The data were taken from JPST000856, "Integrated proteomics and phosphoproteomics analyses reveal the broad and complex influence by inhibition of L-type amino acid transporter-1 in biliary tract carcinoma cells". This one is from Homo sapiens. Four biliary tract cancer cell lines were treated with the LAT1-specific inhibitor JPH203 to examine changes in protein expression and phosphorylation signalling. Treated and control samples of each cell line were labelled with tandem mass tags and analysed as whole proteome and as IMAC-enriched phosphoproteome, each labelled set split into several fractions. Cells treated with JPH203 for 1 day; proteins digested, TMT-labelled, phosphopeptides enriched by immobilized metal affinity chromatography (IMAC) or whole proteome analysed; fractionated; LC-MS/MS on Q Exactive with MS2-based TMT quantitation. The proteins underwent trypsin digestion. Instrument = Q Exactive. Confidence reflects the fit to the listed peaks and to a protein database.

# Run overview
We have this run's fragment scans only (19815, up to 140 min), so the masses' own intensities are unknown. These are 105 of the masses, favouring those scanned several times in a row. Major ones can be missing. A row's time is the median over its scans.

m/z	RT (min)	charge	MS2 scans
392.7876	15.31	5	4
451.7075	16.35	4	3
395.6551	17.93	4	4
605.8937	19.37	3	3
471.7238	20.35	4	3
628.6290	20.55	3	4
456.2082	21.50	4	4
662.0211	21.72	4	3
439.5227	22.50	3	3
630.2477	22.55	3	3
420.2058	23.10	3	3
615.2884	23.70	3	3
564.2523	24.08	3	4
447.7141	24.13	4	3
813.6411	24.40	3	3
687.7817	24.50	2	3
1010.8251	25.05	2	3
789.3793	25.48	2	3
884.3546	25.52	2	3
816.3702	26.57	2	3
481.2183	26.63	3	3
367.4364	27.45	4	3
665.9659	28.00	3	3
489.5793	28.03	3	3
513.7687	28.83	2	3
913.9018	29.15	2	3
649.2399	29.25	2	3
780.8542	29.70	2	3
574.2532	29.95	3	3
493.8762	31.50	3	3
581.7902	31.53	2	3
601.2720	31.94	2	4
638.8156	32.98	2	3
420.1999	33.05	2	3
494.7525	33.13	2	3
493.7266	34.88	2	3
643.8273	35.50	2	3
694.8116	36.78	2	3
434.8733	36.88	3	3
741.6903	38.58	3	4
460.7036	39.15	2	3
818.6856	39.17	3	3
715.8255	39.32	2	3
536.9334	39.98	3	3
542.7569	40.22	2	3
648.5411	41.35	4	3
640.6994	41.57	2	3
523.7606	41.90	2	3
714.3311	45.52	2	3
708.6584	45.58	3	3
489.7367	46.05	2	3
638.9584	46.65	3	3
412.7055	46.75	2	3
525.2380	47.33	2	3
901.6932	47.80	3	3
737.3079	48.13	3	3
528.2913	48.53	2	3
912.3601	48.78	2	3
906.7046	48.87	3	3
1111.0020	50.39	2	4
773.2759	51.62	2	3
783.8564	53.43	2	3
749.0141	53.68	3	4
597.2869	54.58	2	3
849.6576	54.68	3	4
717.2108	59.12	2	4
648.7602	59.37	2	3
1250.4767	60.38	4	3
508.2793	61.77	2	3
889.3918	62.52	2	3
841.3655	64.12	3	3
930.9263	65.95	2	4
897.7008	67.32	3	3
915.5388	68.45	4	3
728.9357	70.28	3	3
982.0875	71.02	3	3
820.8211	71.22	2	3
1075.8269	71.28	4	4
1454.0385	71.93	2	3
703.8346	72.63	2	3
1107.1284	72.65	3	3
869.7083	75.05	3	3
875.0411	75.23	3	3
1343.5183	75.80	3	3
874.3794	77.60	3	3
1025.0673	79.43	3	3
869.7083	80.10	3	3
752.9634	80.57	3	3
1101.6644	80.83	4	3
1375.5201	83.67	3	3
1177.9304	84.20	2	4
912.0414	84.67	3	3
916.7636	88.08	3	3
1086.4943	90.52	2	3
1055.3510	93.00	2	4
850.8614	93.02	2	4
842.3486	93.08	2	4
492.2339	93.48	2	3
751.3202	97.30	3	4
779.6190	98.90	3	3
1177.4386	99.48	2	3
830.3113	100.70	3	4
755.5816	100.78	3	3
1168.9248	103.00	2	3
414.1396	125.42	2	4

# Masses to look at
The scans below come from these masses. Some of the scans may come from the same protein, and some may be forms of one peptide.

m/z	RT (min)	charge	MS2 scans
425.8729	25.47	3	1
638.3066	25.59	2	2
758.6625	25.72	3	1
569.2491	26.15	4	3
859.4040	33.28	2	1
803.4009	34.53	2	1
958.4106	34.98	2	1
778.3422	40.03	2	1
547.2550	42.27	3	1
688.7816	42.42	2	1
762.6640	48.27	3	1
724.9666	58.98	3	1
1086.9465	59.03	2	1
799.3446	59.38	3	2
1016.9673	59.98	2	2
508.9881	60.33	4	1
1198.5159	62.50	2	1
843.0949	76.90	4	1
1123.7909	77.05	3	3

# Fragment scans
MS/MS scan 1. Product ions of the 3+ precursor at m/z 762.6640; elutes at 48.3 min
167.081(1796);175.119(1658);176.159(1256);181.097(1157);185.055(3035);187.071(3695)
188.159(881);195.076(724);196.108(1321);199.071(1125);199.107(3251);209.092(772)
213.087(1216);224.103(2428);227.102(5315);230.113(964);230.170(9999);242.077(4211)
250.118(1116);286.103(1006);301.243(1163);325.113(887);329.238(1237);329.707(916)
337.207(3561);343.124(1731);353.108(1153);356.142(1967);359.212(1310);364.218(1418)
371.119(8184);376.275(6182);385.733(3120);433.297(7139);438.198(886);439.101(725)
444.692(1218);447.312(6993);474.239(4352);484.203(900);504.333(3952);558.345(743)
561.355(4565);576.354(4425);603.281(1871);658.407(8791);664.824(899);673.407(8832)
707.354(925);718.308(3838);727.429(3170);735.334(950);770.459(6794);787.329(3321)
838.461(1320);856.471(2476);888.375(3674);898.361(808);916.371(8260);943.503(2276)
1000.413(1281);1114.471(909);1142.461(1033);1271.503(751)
Assignments: y1 +K(+229.16) at 376.28, y2 +A at 447.31, y3 +E at 576.35, y4 +P at 673.41, y4^2 at 337.21, y5 +P at 770.46, y5^2 at 385.73, b1 +(+229.16)-E at 359.21, b2 +D at 474.24, b3 +E at 603.28, b4 +D at 718.31, y3-H2O at 558.35, y13-NH3^2 at 898.36, b5-H3PO4 at 787.33, b6-H3PO4 at 916.37, b8-H3PO4 at 1142.46, b9-H3PO4 at 1271.50, int(EPE) at 356.14, cleaved tag at 230.17
ID: (+229.16)-EDEDS(+79.97)EPEEM(+15.99)PPEAK(+229.16), probability 99%

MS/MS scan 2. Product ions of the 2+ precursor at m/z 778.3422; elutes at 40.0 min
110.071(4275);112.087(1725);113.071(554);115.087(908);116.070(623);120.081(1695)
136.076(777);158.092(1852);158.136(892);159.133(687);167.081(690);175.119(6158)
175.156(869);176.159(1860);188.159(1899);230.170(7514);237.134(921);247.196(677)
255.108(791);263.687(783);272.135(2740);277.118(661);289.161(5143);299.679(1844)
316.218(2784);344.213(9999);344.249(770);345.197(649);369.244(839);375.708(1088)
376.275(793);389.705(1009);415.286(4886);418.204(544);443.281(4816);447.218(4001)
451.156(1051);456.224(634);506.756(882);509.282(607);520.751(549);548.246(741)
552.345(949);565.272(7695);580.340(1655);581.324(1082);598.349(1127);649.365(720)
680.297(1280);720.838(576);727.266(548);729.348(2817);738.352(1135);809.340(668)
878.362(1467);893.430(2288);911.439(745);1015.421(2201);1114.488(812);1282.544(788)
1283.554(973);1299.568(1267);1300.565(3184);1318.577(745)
Assignments: y1 +R at 175.12, y2 +N at 289.16, y3 +E at 418.20, y4 +F at 565.27, y5 +D at 680.30, y6 +E at 809.34, b1 +(+229.16)-N at 344.21, b2 +V at 443.28, b3 +H at 580.34, y1-NH3 at 158.09, y2-NH3 at 272.14, y4-NH3 at 548.25, y7-H3PO4 at 878.36, y8-H3PO4 at 1015.42, y9-H3PO4 at 1114.49, b4-H3PO4 at 649.37, b5-H3PO4^2 at 389.71, b6-H3PO4 at 893.43, b6-H3PO4^2 at 447.22, b7-H3PO4^2 at 520.75, a1 at 316.22, a2 at 415.29, a3 at 552.35, prec-H3PO4^2 at 729.35, int(VH) at 237.13, int(FE) at 277.12, imm(H) at 110.07, imm(R-NH3) at 112.09, imm(F) at 120.08, cleaved tag at 230.17
ID: (+229.16)-NVHS(+79.97)EDFENR, probability 99%

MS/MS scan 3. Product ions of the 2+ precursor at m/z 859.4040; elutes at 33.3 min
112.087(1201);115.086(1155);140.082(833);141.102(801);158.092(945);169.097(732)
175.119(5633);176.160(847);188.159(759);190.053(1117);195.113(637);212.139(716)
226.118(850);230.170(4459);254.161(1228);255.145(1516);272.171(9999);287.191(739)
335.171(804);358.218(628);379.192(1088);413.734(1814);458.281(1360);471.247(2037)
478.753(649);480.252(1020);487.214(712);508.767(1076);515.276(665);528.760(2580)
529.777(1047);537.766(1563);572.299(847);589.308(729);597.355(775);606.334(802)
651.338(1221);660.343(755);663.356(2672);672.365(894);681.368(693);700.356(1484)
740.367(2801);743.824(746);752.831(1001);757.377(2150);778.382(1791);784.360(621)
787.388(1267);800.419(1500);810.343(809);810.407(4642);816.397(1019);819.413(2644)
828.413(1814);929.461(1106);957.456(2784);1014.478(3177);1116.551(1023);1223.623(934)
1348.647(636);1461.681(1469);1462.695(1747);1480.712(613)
Assignments: y1 +R at 175.12, y2 +P at 272.17, b1 +(+229.16)-G at 287.19, b5 at 515.28, b6 +G at 572.30, b7 +Q at 700.36, b8 +G at 757.38, b9 +A at 828.41, b10 +E at 957.46, b11 +G at 1014.48, y1-NH3 at 158.09, y2-H2O at 254.16, y2-NH3 at 255.15, y6-H3PO4 at 606.33, y7-H3PO4 at 663.36, b15-H3PO4 at 1348.65, a7 at 672.37, a9 at 800.42, a10 at 929.46, prec-H3PO4^2 at 810.41, int(PP) at 195.11, imm(R-NH3) at 112.09, cleaved tag at 230.17
ID: (+229.16)-GGGGGGQGAEGPPGT(+79.97)PR, probability 99%

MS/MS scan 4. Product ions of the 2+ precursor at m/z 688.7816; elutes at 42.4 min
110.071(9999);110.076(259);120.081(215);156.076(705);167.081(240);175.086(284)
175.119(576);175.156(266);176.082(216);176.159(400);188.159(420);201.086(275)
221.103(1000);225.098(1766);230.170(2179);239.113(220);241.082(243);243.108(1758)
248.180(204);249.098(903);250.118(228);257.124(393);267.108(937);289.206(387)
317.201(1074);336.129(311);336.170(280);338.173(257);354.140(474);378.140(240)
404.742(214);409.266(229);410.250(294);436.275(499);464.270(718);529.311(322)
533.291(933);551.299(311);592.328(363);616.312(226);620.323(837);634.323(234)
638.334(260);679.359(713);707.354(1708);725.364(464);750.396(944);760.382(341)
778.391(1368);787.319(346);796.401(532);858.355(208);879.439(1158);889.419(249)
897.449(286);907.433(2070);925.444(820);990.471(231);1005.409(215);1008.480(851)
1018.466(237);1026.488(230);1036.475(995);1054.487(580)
Assignments: y2 +HS at 243.11, b1 +(+229.16)-S at 317.20, b2 +F at 464.27, b3 +S at 551.30, b4 +S at 638.33, b7 +S(+79.97)AE at 1005.41, y2-H2O at 225.10, y3-H2O at 354.14, b3-H2O at 533.29, b4-H2O at 620.32, b5-H3PO4 at 707.35, b5-H2O at 787.32, b6-H3PO4 at 778.39, b6-H2O at 858.36, b7-H3PO4 at 907.43, b8-H3PO4 at 1036.48, a1 at 289.21, a2 at 436.28, int(AE) at 201.09, int(EH-CO) at 239.11, int(EH-H2O) at 249.10, int(EH) at 267.11, imm(H) at 110.07, imm(F) at 120.08, cleaved tag at 230.17
ID: (+229.16)-SFSSS(+79.97)AEEHS, probability 70% / (+229.16)-SFSS(+79.97)SAEEHS, probability 15% / (+229.16)-SFSSSAEEHS(+79.97), probability 10%
These differ only in where the modification sits.

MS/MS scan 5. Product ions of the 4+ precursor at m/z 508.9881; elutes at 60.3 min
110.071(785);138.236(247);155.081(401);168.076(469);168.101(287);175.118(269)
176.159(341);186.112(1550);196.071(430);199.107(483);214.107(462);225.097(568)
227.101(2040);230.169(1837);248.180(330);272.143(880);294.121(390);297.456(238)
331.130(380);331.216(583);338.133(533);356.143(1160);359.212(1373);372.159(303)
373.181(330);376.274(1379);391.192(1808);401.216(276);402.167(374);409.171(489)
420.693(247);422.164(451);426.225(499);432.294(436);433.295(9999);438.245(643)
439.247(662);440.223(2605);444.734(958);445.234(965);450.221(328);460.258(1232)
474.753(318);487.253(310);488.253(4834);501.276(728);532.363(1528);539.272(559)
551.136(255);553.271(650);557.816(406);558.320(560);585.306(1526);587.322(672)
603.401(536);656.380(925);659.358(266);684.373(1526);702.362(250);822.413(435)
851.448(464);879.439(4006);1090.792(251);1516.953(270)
Assignments: y1 +K(+229.16) at 376.27, y2 +G at 433.30, y3 +V at 532.36, y4 +A at 603.40, b1 +(+229.16)-E at 359.21, b2 +E at 488.25, b3 +P at 585.31, b4 +V at 684.37, a1 at 331.22, a2 at 460.26, a4 at 656.38, int(PEE-H2O) at 338.13, int(PEE) at 356.14, cleaved tag at 230.17
ID: (+229.16)-EEPVS(+79.97)S(+79.97)GPEEAVGK(+229.16), probability 99%

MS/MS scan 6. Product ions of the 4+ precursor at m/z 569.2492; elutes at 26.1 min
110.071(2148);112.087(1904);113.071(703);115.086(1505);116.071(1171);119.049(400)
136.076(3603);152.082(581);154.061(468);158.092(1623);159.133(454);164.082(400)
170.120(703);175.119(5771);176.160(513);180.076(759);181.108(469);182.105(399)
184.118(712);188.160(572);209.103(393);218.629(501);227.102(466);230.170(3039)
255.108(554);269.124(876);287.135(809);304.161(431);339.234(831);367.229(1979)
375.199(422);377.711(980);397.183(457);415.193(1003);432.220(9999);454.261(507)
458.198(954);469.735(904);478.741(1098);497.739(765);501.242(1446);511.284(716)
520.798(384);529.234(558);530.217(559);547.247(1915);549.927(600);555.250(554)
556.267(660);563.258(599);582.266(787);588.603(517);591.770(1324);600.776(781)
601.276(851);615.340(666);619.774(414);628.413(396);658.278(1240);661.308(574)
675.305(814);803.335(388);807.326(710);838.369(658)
Assignments: y1 +R at 175.12, y2 +E at 304.16, y3 +A at 375.20, y4 +G at 432.22, b1 +(+229.16)-H at 367.23, b1^2 at 184.12, b2 +S at 454.26, b3 +G at 511.28, b5^2 +SR at 377.71, b7^2 +SD at 478.74, b9^2 +ED at 600.78, y1-NH3 at 158.09, y2-NH3 at 287.14, y4-NH3 at 415.19, y5-NH3 at 529.23, b2-H2O^2 at 218.63, b7-H2O^2 at 469.74, b9-H2O^2 at 591.77, a1 at 339.23, imm(H) at 110.07, imm(R-NH3) at 112.09, imm(Y) at 136.08, cleaved tag at 230.17, b9^2 13C at 601.28
ID: (+229.16)-HSGSRSDEDRY(+79.97)QNGAER isolated at M+1, probability 80% / other, probability 20%

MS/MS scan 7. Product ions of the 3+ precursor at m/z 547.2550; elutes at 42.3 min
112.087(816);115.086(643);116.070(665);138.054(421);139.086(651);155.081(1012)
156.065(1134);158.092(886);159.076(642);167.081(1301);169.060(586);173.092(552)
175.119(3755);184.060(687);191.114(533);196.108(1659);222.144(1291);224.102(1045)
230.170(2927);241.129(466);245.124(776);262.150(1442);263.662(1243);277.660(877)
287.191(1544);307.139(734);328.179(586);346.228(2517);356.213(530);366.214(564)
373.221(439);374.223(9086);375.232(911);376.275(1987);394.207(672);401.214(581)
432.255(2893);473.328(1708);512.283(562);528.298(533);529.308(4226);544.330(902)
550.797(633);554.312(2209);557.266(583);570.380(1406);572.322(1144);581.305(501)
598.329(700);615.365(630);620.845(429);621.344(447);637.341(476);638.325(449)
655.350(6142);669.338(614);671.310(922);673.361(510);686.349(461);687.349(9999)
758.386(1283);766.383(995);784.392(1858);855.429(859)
Assignments: y1 +R at 175.12, y2 +S at 262.15, y3 +L at 375.23, y4 +G at 432.26, y5 +P at 529.31, b1 +(+229.16)-G at 287.19, b2 +S at 374.22, b4 +PT at 572.32, b5 +D at 687.35, b6 +A at 758.39, y1-NH3 at 158.09, y2-NH3 at 245.12, y5-NH3 at 512.28, y6-H3PO4 at 598.33, y7-H3PO4 at 655.35, y7-H3PO4^2 at 328.18, y8-H3PO4 at 784.39, y9-H3PO4 at 855.43, b2-H2O at 356.21, b4-H2O at 554.31, b5-H2O at 669.34, a2 at 346.23, a4 at 544.33, int(PG) at 155.08, imm(R-NH3) at 112.09, cleaved tag at 230.17
ID: (+229.16)-GSPTDAEGS(+79.97)PGLSR, probability 99%

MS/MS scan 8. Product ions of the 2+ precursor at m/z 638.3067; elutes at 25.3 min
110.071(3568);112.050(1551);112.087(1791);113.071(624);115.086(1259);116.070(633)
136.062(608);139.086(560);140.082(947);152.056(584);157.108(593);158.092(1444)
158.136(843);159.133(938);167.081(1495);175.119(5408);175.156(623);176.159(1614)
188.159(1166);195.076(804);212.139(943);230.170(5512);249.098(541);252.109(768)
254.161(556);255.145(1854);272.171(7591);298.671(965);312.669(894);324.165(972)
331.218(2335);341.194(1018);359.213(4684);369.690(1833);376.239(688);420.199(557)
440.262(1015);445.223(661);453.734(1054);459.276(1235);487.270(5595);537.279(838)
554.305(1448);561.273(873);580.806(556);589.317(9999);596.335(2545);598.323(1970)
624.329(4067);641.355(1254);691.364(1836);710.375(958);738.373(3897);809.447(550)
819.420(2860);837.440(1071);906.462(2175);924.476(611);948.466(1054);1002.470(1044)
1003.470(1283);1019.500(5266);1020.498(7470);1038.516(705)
Assignments: y1 +R at 175.12, y2 +P at 272.17, b1 +(+229.16)-E at 359.21, b2 +Q at 487.27, b3 +H at 624.33, b4 +N at 738.37, b4^2 at 369.69, b5 +V at 837.44, y1-H2O at 157.11, y1-NH3 at 158.09, y2-H2O at 254.16, y2-NH3 at 255.15, y3-H3PO4 at 341.19, y4-H3PO4 at 440.26, y5-H3PO4 at 554.31, y6-H3PO4 at 691.36, b6-H3PO4 at 906.46, b6-H3PO4^2 at 453.73, a1 at 331.22, a2 at 459.28, a3 at 596.34, a4 at 710.38, a5 at 809.45, prec-H3PO4^2 at 589.32, int(HN) at 252.11, imm(H) at 110.07, imm(R-NH3) at 112.09, cleaved tag at 230.17
ID: (+229.16)-EQHNVS(+79.97)PR, probability 99%

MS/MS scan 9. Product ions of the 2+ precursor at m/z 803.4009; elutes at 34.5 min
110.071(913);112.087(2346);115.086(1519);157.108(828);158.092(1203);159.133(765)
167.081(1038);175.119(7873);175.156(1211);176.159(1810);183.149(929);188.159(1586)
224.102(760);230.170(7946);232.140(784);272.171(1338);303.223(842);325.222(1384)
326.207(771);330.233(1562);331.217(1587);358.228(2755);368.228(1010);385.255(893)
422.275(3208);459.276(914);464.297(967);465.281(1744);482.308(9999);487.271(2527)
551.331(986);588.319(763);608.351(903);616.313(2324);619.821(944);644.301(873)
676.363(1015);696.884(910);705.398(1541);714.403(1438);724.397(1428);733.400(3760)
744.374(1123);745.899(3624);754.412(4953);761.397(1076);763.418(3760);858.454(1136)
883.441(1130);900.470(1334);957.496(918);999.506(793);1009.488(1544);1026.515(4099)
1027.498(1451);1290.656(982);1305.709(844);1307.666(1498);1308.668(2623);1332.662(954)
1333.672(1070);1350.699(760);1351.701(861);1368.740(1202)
Assignments: y1 +R at 175.12, y3 +PL at 385.26, y4 +P at 482.31, b1 +(+229.16)-Q at 358.23, b2 +E at 487.27, b3 +E at 616.31, b4 +Q at 744.37, b5 +R at 900.47, b6 +G at 957.50, y1-H2O at 157.11, y1-NH3 at 158.09, y3-NH3 at 368.23, y4-H2O at 464.30, y4-NH3 at 465.28, y5-H3PO4 at 551.33, y6-H3PO4 at 608.35, b5-NH3 at 883.44, b7-H3PO4 at 1026.52, a1 at 330.23, a2 at 459.28, a3 at 588.32, prec-H3PO4^2 at 754.41, imm(R-NH3) at 112.09, cleaved tag at 230.17
ID: (+229.16)-QEEQRGS(+79.97)PPLR, probability 99%

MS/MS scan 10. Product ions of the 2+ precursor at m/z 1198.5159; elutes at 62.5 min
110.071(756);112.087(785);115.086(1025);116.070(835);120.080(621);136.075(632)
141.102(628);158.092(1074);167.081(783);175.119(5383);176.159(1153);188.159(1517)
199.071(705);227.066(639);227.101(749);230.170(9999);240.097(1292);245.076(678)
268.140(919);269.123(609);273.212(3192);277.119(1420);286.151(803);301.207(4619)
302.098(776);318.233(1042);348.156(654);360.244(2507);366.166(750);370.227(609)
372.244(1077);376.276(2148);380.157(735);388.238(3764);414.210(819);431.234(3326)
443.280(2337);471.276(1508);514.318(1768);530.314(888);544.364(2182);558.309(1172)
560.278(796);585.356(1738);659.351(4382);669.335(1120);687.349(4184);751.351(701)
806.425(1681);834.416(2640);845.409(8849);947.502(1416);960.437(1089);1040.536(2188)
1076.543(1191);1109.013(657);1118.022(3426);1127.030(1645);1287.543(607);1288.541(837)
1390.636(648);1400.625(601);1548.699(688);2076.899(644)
Assignments: y1 +R at 175.12, y3 +QQ at 431.23, y4 +E at 560.28, y5 +V at 659.35, y7 +GE at 845.41, y8 +D at 960.44, b1 +(+229.16)-A at 301.21, b2 +S at 388.24, b5 +M(+15.99)SE at 751.35, y1-NH3 at 158.09, y2-NH3 at 286.15, y3-NH3 at 414.21, y11-H3PO4 at 1287.54, y12-H3PO4 at 1400.63, b2-H2O at 370.23, b3-CH4SO at 471.28, b4-CH4SO at 558.31, b5-CH4SO at 687.35, b6-CH4SO at 834.42, b7-CH4SO at 947.50, b8-CH4SO at 1076.54, a1 at 273.21, a2 at 360.24, int(EDG) at 302.10, imm(R-NH3) at 112.09, imm(F) at 120.08, cleaved tag at 230.17, y11-H3PO4 13C at 1288.54
ID: (+229.16)-ASM(+15.99)SEFLES(+79.97)EDGEVEQQR, probability 95%

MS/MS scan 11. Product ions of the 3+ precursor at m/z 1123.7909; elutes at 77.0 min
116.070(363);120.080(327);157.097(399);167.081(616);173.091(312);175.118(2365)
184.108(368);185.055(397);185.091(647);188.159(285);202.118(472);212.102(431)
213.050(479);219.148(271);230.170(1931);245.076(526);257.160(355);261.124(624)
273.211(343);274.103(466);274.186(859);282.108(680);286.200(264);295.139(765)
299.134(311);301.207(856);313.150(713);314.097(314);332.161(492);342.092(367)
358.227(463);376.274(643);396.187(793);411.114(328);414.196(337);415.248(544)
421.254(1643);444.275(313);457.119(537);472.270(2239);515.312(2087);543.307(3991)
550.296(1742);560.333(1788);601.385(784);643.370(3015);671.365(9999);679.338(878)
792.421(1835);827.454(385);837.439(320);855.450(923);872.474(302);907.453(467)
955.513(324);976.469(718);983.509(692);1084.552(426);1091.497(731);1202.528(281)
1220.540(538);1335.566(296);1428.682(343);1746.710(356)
Assignments: y1 +R at 175.12, y2 +V at 274.19, y3 +F at 421.25, y4 +E at 550.30, y5 +E at 679.34, y6 +L at 792.42, y7 +D at 907.45, b1 +(+229.16)-A at 301.21, b2 +G at 358.23, b3 +G at 415.25, b4 +G at 472.27, b5 +A at 543.31, b6 +Q at 671.37, b8 +PS at 855.45, b9 +Q at 983.51, b10 +T at 1084.55, b14 at 1428.68, y2-NH3 at 257.16, y8-H3PO4 at 976.47, y9-H3PO4 at 1091.50, y10-H3PO4 at 1220.54, y11-H3PO4 at 1335.57, b8-H2O at 837.44, a1 at 273.21, a4 at 444.28, a5 at 515.31, a6 at 643.37, a8 at 827.45, a9 at 955.51, int(PS-CO) at 157.10, int(PS-H2O) at 167.08, int(TA) at 173.09, int(PS) at 185.09, int(DE) at 245.08, int(TGD) at 274.10, int(QPS-H2O) at 295.14, int(QPS) at 313.15, int(PSQT) at 414.20, imm(F) at 120.08, cleaved tag at 230.17
ID: (+229.16)-AGGGAQPSQTATGDPS(+79.97)DEDEDS(+79.97)DLEEFVR, probability 90% / (+229.16)-AGGGAQPSQTAT(+79.97)GDPSDEDEDS(+79.97)DLEEFVR, probability 10%
These differ only in where the modification sits.

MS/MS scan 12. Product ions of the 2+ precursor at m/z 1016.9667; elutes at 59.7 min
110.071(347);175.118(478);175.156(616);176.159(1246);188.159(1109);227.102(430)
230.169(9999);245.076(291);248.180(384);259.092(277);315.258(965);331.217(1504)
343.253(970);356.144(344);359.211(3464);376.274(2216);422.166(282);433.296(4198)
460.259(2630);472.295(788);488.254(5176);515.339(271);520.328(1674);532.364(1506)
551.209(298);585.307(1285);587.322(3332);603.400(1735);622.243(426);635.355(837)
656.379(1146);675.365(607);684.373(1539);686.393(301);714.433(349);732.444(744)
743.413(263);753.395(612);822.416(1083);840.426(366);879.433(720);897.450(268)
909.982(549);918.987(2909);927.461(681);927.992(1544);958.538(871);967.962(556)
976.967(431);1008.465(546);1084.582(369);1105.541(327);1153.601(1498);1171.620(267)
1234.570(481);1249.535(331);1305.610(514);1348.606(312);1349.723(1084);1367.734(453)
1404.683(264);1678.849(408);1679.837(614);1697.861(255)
Same neutral mass as scan 5, at another charge. Recurring here: scan 5's b1, b2, b3, b4, y1, y2, y3 and y4.
Assignments: y1 +K(+229.16) at 376.27, y2 +G at 433.30, y3 +V at 532.36, y4 +A at 603.40, y5 +E at 732.44, y7 +PE at 958.54, b1 +(+229.16)-E at 359.21, b2 +E at 488.25, b3 +P at 585.31, b4 +V at 684.37, y3-NH3 at 515.34, y5-H2O at 714.43, y9-H3PO4 at 1084.58, b5-H3PO4 at 753.40, a1 at 331.22, a2 at 460.26, a4 at 656.38, int(EP) at 227.10, int(EE) at 259.09, int(PEE) at 356.14, cleaved tag at 230.17
ID: (+229.16)-EEPVS(+79.97)S(+79.97)GPEEAVGK(+229.16), probability 99%

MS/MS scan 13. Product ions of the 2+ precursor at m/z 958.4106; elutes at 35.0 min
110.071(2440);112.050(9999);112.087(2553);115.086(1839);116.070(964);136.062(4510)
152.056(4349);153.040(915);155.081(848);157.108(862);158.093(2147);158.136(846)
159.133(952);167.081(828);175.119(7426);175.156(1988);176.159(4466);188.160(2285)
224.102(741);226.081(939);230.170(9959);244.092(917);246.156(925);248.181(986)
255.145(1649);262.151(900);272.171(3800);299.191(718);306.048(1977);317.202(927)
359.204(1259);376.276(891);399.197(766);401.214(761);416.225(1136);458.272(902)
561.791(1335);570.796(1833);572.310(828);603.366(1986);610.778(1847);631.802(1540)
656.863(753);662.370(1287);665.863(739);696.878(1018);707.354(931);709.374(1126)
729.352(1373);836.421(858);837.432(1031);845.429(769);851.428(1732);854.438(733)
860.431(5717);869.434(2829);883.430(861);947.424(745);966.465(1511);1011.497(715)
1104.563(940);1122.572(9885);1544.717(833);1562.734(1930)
Assignments: y1 +R at 175.12, y2 +P at 272.17, y3 +S at 359.20, y4 +V at 458.27, y5 +N at 572.31, y6 +H at 709.37, y7 +Q at 837.43, y9^2 +K(+229.16)E at 662.37, y1-H2O at 157.11, y1-NH3 at 158.09, y2-NH3 at 255.15, y10-H3PO4^2 at 696.88, imm(H) at 110.07, imm(R-NH3) at 112.09, cleaved tag at 230.17
ID: (+42.01)-S(+79.97)SES(+79.97)K(+229.16)EQHNVSPR, probability 65% / (+42.01)-SS(+79.97)ES(+79.97)K(+229.16)EQHNVSPR, probability 25% / (+42.01)-S(+79.97)S(+79.97)ESK(+229.16)EQHNVSPR, probability 5%
These differ only in where the modification sits.

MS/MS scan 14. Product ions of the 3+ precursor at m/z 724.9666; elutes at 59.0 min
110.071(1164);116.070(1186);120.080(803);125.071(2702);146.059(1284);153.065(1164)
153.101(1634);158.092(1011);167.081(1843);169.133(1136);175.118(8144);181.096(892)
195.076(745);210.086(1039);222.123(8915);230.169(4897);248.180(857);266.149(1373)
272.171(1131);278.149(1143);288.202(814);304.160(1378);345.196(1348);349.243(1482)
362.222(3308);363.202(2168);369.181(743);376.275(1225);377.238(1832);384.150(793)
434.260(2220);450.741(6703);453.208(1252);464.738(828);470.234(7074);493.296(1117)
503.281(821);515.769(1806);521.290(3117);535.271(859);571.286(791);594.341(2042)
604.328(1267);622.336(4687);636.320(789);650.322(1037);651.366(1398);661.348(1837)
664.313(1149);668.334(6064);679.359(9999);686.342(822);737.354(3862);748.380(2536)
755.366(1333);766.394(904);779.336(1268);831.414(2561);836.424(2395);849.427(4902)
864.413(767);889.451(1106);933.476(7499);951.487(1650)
Assignments: y1 +R at 175.12, y2 +E at 304.16, b1 +(+229.16)-F at 377.24, b2 +G at 434.26, b3 +S at 521.29, b4 +T at 622.34, b5 +G at 679.36, b6 +S at 766.39, y1-NH3 at 158.09, y4-H3PO4 at 470.23, y5-H3PO4 at 571.29, y6-H3PO4 at 668.33, b3-H2O at 503.28, b4-H2O at 604.33, b5-H2O at 661.35, b6-H2O at 748.38, b7-H3PO4 at 849.43, a1 at 349.24, a3 at 493.30, a4 at 594.34, a5 at 651.37, imm(F) at 120.08, cleaved tag at 230.17
ID: (+229.16)-FGSTGST(+79.97)PPVS(+79.97)PTPS(+79.97)ER, probability 80% / (+229.16)-FGSTGS(+79.97)T(+79.97)PPVSPTPS(+79.97)ER, probability 10% / (+229.16)-FGSTGST(+79.97)PPVS(+79.97)PT(+79.97)PSER, probability 5%
These differ only in where the modification sits.

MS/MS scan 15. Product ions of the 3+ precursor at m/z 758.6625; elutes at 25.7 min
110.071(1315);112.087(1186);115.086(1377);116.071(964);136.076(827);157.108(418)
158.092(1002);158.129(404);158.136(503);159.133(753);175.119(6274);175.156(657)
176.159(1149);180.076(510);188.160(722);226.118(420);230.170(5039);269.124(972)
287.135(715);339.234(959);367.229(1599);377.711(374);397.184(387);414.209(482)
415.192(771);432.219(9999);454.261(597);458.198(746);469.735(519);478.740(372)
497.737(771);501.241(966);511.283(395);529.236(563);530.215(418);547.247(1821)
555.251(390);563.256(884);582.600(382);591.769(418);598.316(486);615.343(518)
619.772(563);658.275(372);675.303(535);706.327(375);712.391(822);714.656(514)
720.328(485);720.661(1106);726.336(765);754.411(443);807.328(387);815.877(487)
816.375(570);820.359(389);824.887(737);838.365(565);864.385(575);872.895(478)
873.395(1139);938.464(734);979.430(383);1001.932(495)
Assignments: y1 +R at 175.12, y4 +GAE at 432.22, b1 +(+229.16)-H at 367.23, b2 +S at 454.26, b3 +G at 511.28, b4 +S at 598.32, b5 +R at 754.41, b5^2 at 377.71, b7^2 +SD at 478.74, y1-H2O at 157.11, y1-NH3 at 158.09, y2-NH3 at 287.14, y4-H2O at 414.21, y4-NH3 at 415.19, y5-NH3 at 529.24, b7-H2O at 938.46, b7-H2O^2 at 469.74, b9-H2O^2 at 591.77, a1 at 339.23, imm(H) at 110.07, imm(R-NH3) at 112.09, imm(Y) at 136.08, cleaved tag at 230.17
ID: (+229.16)-HSGSRSDEDRY(+79.97)QNGAER isolated at M+1, probability 60% / other, probability 40%

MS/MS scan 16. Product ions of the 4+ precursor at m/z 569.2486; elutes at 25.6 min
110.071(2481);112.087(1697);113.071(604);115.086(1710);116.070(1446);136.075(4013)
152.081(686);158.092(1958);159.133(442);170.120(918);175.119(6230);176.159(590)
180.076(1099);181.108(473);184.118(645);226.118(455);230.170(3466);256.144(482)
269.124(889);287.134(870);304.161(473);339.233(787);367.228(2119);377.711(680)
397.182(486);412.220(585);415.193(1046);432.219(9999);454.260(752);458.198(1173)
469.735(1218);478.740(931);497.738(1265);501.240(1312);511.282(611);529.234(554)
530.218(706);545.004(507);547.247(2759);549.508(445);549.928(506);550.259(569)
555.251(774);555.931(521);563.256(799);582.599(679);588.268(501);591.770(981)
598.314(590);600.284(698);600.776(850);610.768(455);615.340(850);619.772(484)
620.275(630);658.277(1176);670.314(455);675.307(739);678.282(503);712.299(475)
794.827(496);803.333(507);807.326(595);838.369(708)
Assignments: y1 +R at 175.12, y2 +E at 304.16, y4 +GA at 432.22, b1 +(+229.16)-H at 367.23, b1^2 at 184.12, b2 +S at 454.26, b3 +G at 511.28, b3^2 at 256.14, b4 +S at 598.31, b5^2 +R at 377.71, b7^2 +SD at 478.74, b9^2 +ED at 600.78, y1-NH3 at 158.09, y2-NH3 at 287.13, y4-NH3 at 415.19, y5-NH3 at 529.23, b6-H2O^2 at 412.22, b7-H2O^2 at 469.74, b9-H2O^2 at 591.77, b10-NH3^2 at 670.31, a1 at 339.23, imm(H) at 110.07, imm(R-NH3) at 112.09, imm(Y) at 136.08, cleaved tag at 230.17
ID: (+229.16)-HSGSRSDEDRY(+79.97)QNGAER isolated at M+1, probability 70% / other, probability 30%

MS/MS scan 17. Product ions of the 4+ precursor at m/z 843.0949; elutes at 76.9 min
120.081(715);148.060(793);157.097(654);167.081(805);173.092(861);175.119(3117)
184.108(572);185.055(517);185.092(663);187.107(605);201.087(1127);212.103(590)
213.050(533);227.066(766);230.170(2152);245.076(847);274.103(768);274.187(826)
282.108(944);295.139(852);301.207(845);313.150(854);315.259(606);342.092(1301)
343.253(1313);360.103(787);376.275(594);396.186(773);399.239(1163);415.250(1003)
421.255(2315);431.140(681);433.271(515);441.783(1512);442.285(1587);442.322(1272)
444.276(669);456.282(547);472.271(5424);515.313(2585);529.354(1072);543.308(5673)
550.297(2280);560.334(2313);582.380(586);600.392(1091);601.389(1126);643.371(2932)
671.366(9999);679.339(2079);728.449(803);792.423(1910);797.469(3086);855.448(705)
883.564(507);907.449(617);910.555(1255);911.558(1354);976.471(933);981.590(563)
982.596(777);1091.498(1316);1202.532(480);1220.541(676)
Assignments: y1 +R at 175.12, y2 +V at 274.19, y3 +F at 421.26, y4 +E at 550.30, y5 +E at 679.34, y6 +L at 792.42, y7 +D at 907.45, b1 +(+229.16)-A at 301.21, b3 +GG at 415.25, b4 +G at 472.27, b5 +A at 543.31, b6 +Q at 671.37, b8 +PS at 855.45, y8-H3PO4 at 976.47, y9-H3PO4 at 1091.50, y10-H3PO4 at 1220.54, a4 at 444.28, a5 at 515.31, a6 at 643.37, int(PS-CO) at 157.10, int(PS-H2O) at 167.08, int(AT) at 173.09, int(PS) at 185.09, int(DE-H2O) at 227.07, int(DE) at 245.08, int(TGD) at 274.10, int(QPS-H2O) at 295.14, int(QPS) at 313.15, int(DED-H2O) at 342.09, int(DED) at 360.10, imm(F) at 120.08, cleaved tag at 230.17
ID: (+229.16)-AGGGAQPSQT(+79.97)ATGDPSDEDEDS(+79.97)DLEEFVR, probability 35% / (+229.16)-AGGGAQPSQTATGDPS(+79.97)DEDEDS(+79.97)DLEEFVR, probability 30% / (+229.16)-AGGGAQPSQTAT(+79.97)GDPSDEDEDS(+79.97)DLEEFVR, probability 25%
These differ only in where the modification sits.

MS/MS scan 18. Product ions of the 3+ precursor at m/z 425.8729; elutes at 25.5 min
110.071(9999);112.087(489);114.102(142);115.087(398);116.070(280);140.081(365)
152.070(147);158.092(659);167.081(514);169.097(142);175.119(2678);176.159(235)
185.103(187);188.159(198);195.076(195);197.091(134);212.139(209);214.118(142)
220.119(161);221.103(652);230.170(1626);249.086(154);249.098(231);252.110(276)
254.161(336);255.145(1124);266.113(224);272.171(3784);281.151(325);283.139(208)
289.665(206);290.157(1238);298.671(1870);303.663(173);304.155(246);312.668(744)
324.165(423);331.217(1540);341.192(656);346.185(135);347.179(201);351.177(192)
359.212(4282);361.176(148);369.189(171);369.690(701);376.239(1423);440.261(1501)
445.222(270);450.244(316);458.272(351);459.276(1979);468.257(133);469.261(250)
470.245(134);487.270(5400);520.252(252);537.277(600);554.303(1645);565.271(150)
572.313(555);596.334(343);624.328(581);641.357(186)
The same neutral mass as scan 8, at another charge and at about the same time. Shared peaks include scan 8's b1, b2, b3, b4^2, y1 and y2.
Assignments: y1 +R at 175.12, y2 +P at 272.17, b1 +(+229.16)-E at 359.21, b2 +Q at 487.27, b3 +H at 624.33, b3^2 at 312.67, b4^2 +N at 369.69, y1-NH3 at 158.09, y2-H2O at 254.16, y2-NH3 at 255.15, y3-H3PO4 at 341.19, y4-H3PO4 at 440.26, y5-H3PO4 at 554.30, y6-H3PO4^2 at 346.19, b2-H2O at 469.26, b2-NH3 at 470.25, b3-H2O^2 at 303.66, b3-NH3^2 at 304.16, b4-NH3^2 at 361.18, a1 at 331.22, a2 at 459.28, a3 at 596.33, int(NV) at 214.12, int(HN) at 252.11, int(HNV) at 351.18, imm(H) at 110.07, imm(R-NH3) at 112.09, cleaved tag at 230.17
ID: (+229.16)-EQHNVS(+79.97)PR, probability 99%

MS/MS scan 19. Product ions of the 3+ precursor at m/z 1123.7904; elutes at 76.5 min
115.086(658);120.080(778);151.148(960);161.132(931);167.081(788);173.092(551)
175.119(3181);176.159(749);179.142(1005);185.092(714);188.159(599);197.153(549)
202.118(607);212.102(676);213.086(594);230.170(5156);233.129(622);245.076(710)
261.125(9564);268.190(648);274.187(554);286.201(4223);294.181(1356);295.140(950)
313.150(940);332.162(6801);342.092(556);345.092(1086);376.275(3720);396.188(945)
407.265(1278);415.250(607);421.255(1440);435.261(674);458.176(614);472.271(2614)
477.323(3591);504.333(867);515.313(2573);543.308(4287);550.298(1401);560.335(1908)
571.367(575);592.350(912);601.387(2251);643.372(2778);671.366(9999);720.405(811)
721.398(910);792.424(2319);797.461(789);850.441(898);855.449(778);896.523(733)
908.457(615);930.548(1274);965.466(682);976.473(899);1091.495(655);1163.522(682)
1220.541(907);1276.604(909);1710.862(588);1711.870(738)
The same precursor as scan 11. A modification may sit on another residue here, which would move the fragments between the two sites. The peaks in common include scan 11's b5, b6, b8, y1, y2, y3, y4 and y6.
Assignments: y1 +R at 175.12, y2 +V at 274.19, y3 +F at 421.26, y4 +E at 550.30, y6 +LE at 792.42, b3 +(+229.16)-AGG at 415.25, b4 +G at 472.27, b5 +A at 543.31, b6 +Q at 671.37, b8 +PS at 855.45, y8-H3PO4 at 976.47, y9-H3PO4 at 1091.50, y10-H3PO4 at 1220.54, a5 at 515.31, a6 at 643.37, int(QPS-H2O) at 295.14, int(QPS) at 313.15, imm(F) at 120.08, cleaved tag at 230.17
ID: (+229.16)-AGGGAQPSQT(+79.97)ATGDPSDEDEDS(+79.97)DLEEFVR, probability 60% / (+229.16)-AGGGAQPSQTAT(+79.97)GDPSDEDEDS(+79.97)DLEEFVR, probability 10% / (+229.16)-AGGGAQPSQTATGDPS(+79.97)DEDEDS(+79.97)DLEEFVR, probability 10% / (+229.16)-AGGGAQPS(+79.97)QTATGDPSDEDEDS(+79.97)DLEEFVR, probability 10%
These differ only in where the modification sits.

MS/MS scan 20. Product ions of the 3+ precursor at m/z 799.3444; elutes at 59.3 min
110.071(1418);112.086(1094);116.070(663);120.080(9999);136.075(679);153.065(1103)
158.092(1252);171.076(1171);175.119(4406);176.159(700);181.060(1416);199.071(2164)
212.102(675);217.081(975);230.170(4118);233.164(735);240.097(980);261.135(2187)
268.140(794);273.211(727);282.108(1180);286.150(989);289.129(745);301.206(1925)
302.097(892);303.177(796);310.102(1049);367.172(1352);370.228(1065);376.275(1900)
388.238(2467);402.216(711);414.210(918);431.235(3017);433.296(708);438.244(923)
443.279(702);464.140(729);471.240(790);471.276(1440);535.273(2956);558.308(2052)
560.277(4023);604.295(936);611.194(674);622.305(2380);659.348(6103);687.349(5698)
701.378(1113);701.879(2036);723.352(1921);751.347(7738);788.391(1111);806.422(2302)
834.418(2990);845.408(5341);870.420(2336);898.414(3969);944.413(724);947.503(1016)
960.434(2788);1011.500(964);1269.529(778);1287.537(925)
The same neutral mass as scan 10, in a different charge state, but 3 min earlier. The peaks in common include scan 10's b2, b5, y1, y3, y4, y5, y7 and y8.
Assignments: y1 +R at 175.12, y2 +Q at 303.18, y3 +Q at 431.24, y4 +E at 560.28, y5 +V at 659.35, y6 +E at 788.39, y7 +G at 845.41, y8 +D at 960.43, b1 +(+229.16)-A at 301.21, b2 +S at 388.24, b3 +M(+15.99) at 535.27, b4 +S at 622.31, b5 +E at 751.35, b6 +F at 898.41, b7 +L at 1011.50, y1-NH3 at 158.09, y2-NH3 at 286.15, y3-NH3 at 414.21, y11-H3PO4 at 1287.54, b2-H2O at 370.23, b3-CH4SO at 471.28, b4-CH4SO at 558.31, b4-H2O at 604.30, b5-CH4SO at 687.35, b6-CH4SO at 834.42, b7-CH4SO at 947.50, a1 at 273.21, a5 at 723.35, a6 at 870.42, int(SE-H2O) at 199.07, int(SE) at 217.08, int(EDG) at 302.10, imm(R-NH3) at 112.09, imm(F) at 120.08, cleaved tag at 230.17
ID: (+229.16)-ASM(+15.99)SEFLES(+79.97)EDGEVEQQR, probability 99%

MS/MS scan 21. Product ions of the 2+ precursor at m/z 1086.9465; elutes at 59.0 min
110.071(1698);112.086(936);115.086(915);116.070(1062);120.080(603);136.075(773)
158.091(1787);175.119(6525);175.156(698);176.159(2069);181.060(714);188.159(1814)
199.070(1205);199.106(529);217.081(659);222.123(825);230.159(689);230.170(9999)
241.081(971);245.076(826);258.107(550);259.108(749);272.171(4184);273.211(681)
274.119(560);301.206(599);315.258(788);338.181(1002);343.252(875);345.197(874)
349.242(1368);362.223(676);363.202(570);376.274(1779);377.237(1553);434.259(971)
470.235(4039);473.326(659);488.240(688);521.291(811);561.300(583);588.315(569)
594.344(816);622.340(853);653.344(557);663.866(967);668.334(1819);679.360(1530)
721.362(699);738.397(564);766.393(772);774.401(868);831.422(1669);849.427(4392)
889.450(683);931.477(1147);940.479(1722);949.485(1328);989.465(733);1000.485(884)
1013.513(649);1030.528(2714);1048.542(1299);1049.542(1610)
Assignments: y1 +R at 175.12, y4 +PSE at 488.24, b1 +(+229.16)-F at 377.24, b2 +G at 434.26, b3 +S at 521.29, b4 +T at 622.34, b5 +G at 679.36, b6 +S at 766.39, y1-NH3 at 158.09, y4-H2O at 470.24, y6-H3PO4 at 668.33, b7-H3PO4 at 849.43, a1 at 349.24, a4 at 594.34, a6 at 738.40, imm(R-NH3) at 112.09, imm(F) at 120.08, cleaved tag at 230.17
ID: (+229.16)-FGSTGST(+79.97)PPVS(+79.97)PT(+79.97)PSER, probability 45% / (+229.16)-FGSTGST(+79.97)PPVS(+79.97)PTPS(+79.97)ER, probability 45%
These differ only in where the modification sits.

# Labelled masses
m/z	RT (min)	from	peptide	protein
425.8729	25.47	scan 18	(+229.16)-EQHNVS(+79.97)PR	SLC26A2
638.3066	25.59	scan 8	(+229.16)-EQHNVS(+79.97)PR	SLC26A2
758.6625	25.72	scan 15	(+229.16)-HSGSRSDEDRY(+79.97)QNGAER isolated at M+1 (uncertain)	CWC22, if the peptide is right
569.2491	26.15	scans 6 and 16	(+229.16)-HSGSRSDEDRY(+79.97)QNGAER isolated at M+1 (uncertain)	CWC22, if the peptide is right
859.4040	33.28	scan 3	(+229.16)-GGGGGGQGAEGPPGT(+79.97)PR	ARHGEF40
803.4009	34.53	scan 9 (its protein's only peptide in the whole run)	(+229.16)-QEEQRGS(+79.97)PPLR	GDAP1 (rests on one peptide)
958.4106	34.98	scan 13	(+42.01)-S(+79.97)SES(+79.97)K(+229.16)EQHNVSPR (site uncertain)	SLC26A2
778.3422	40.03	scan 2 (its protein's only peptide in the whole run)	(+229.16)-NVHS(+79.97)EDFENR	ADNP (rests on one peptide)
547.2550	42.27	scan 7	(+229.16)-GSPTDAEGS(+79.97)PGLSR	ARHGEF40
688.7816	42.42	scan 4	(+229.16)-SFSSS(+79.97)AEEHS (site uncertain)	SGTB
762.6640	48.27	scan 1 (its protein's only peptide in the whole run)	(+229.16)-EDEDS(+79.97)EPEEM(+15.99)PPEAK(+229.16)	PCNP (rests on one peptide)
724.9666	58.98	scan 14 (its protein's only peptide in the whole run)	(+229.16)-FGSTGST(+79.97)PPVS(+79.97)PTPS(+79.97)ER (site uncertain)	MRTFA (rests on one peptide)
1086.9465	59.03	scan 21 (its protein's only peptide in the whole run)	(+229.16)-FGSTGST(+79.97)PPVS(+79.97)PT(+79.97)PSER (site uncertain)	MRTFA (rests on one peptide)
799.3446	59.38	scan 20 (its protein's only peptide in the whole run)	(+229.16)-ASM(+15.99)SEFLES(+79.97)EDGEVEQQR	SUZ12 (rests on one peptide)
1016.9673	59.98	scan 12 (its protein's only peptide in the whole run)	(+229.16)-EEPVS(+79.97)S(+79.97)GPEEAVGK(+229.16)	NOP56 (rests on one peptide)
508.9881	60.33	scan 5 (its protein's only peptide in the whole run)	(+229.16)-EEPVS(+79.97)S(+79.97)GPEEAVGK(+229.16)	NOP56 (rests on one peptide)
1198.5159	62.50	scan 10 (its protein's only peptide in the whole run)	(+229.16)-ASM(+15.99)SEFLES(+79.97)EDGEVEQQR	SUZ12 (rests on one peptide)
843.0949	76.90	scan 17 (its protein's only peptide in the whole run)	(+229.16)-AGGGAQPSQT(+79.97)ATGDPSDEDEDS(+79.97)DLEEFVR (site uncertain)	UVSSA (rests on one peptide)
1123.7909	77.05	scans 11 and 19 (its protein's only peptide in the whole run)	(+229.16)-AGGGAQPSQTATGDPS(+79.97)DEDEDS(+79.97)DLEEFVR (site uncertain)	UVSSA (rests on one peptide)

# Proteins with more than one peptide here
- Scans 3 and 7: 2 peptides of Rho guanine nucleotide exchange factor 40 (ARHGEF40, Q8TER5). These scans cover residues 254-267 and 357-373 of its 1519 residues.
- Scans 8, 13 and 18: 2 peptides of Sulfate transporter (SLC26A2, P50443). These scans cover residues 2-14 of its 739 residues.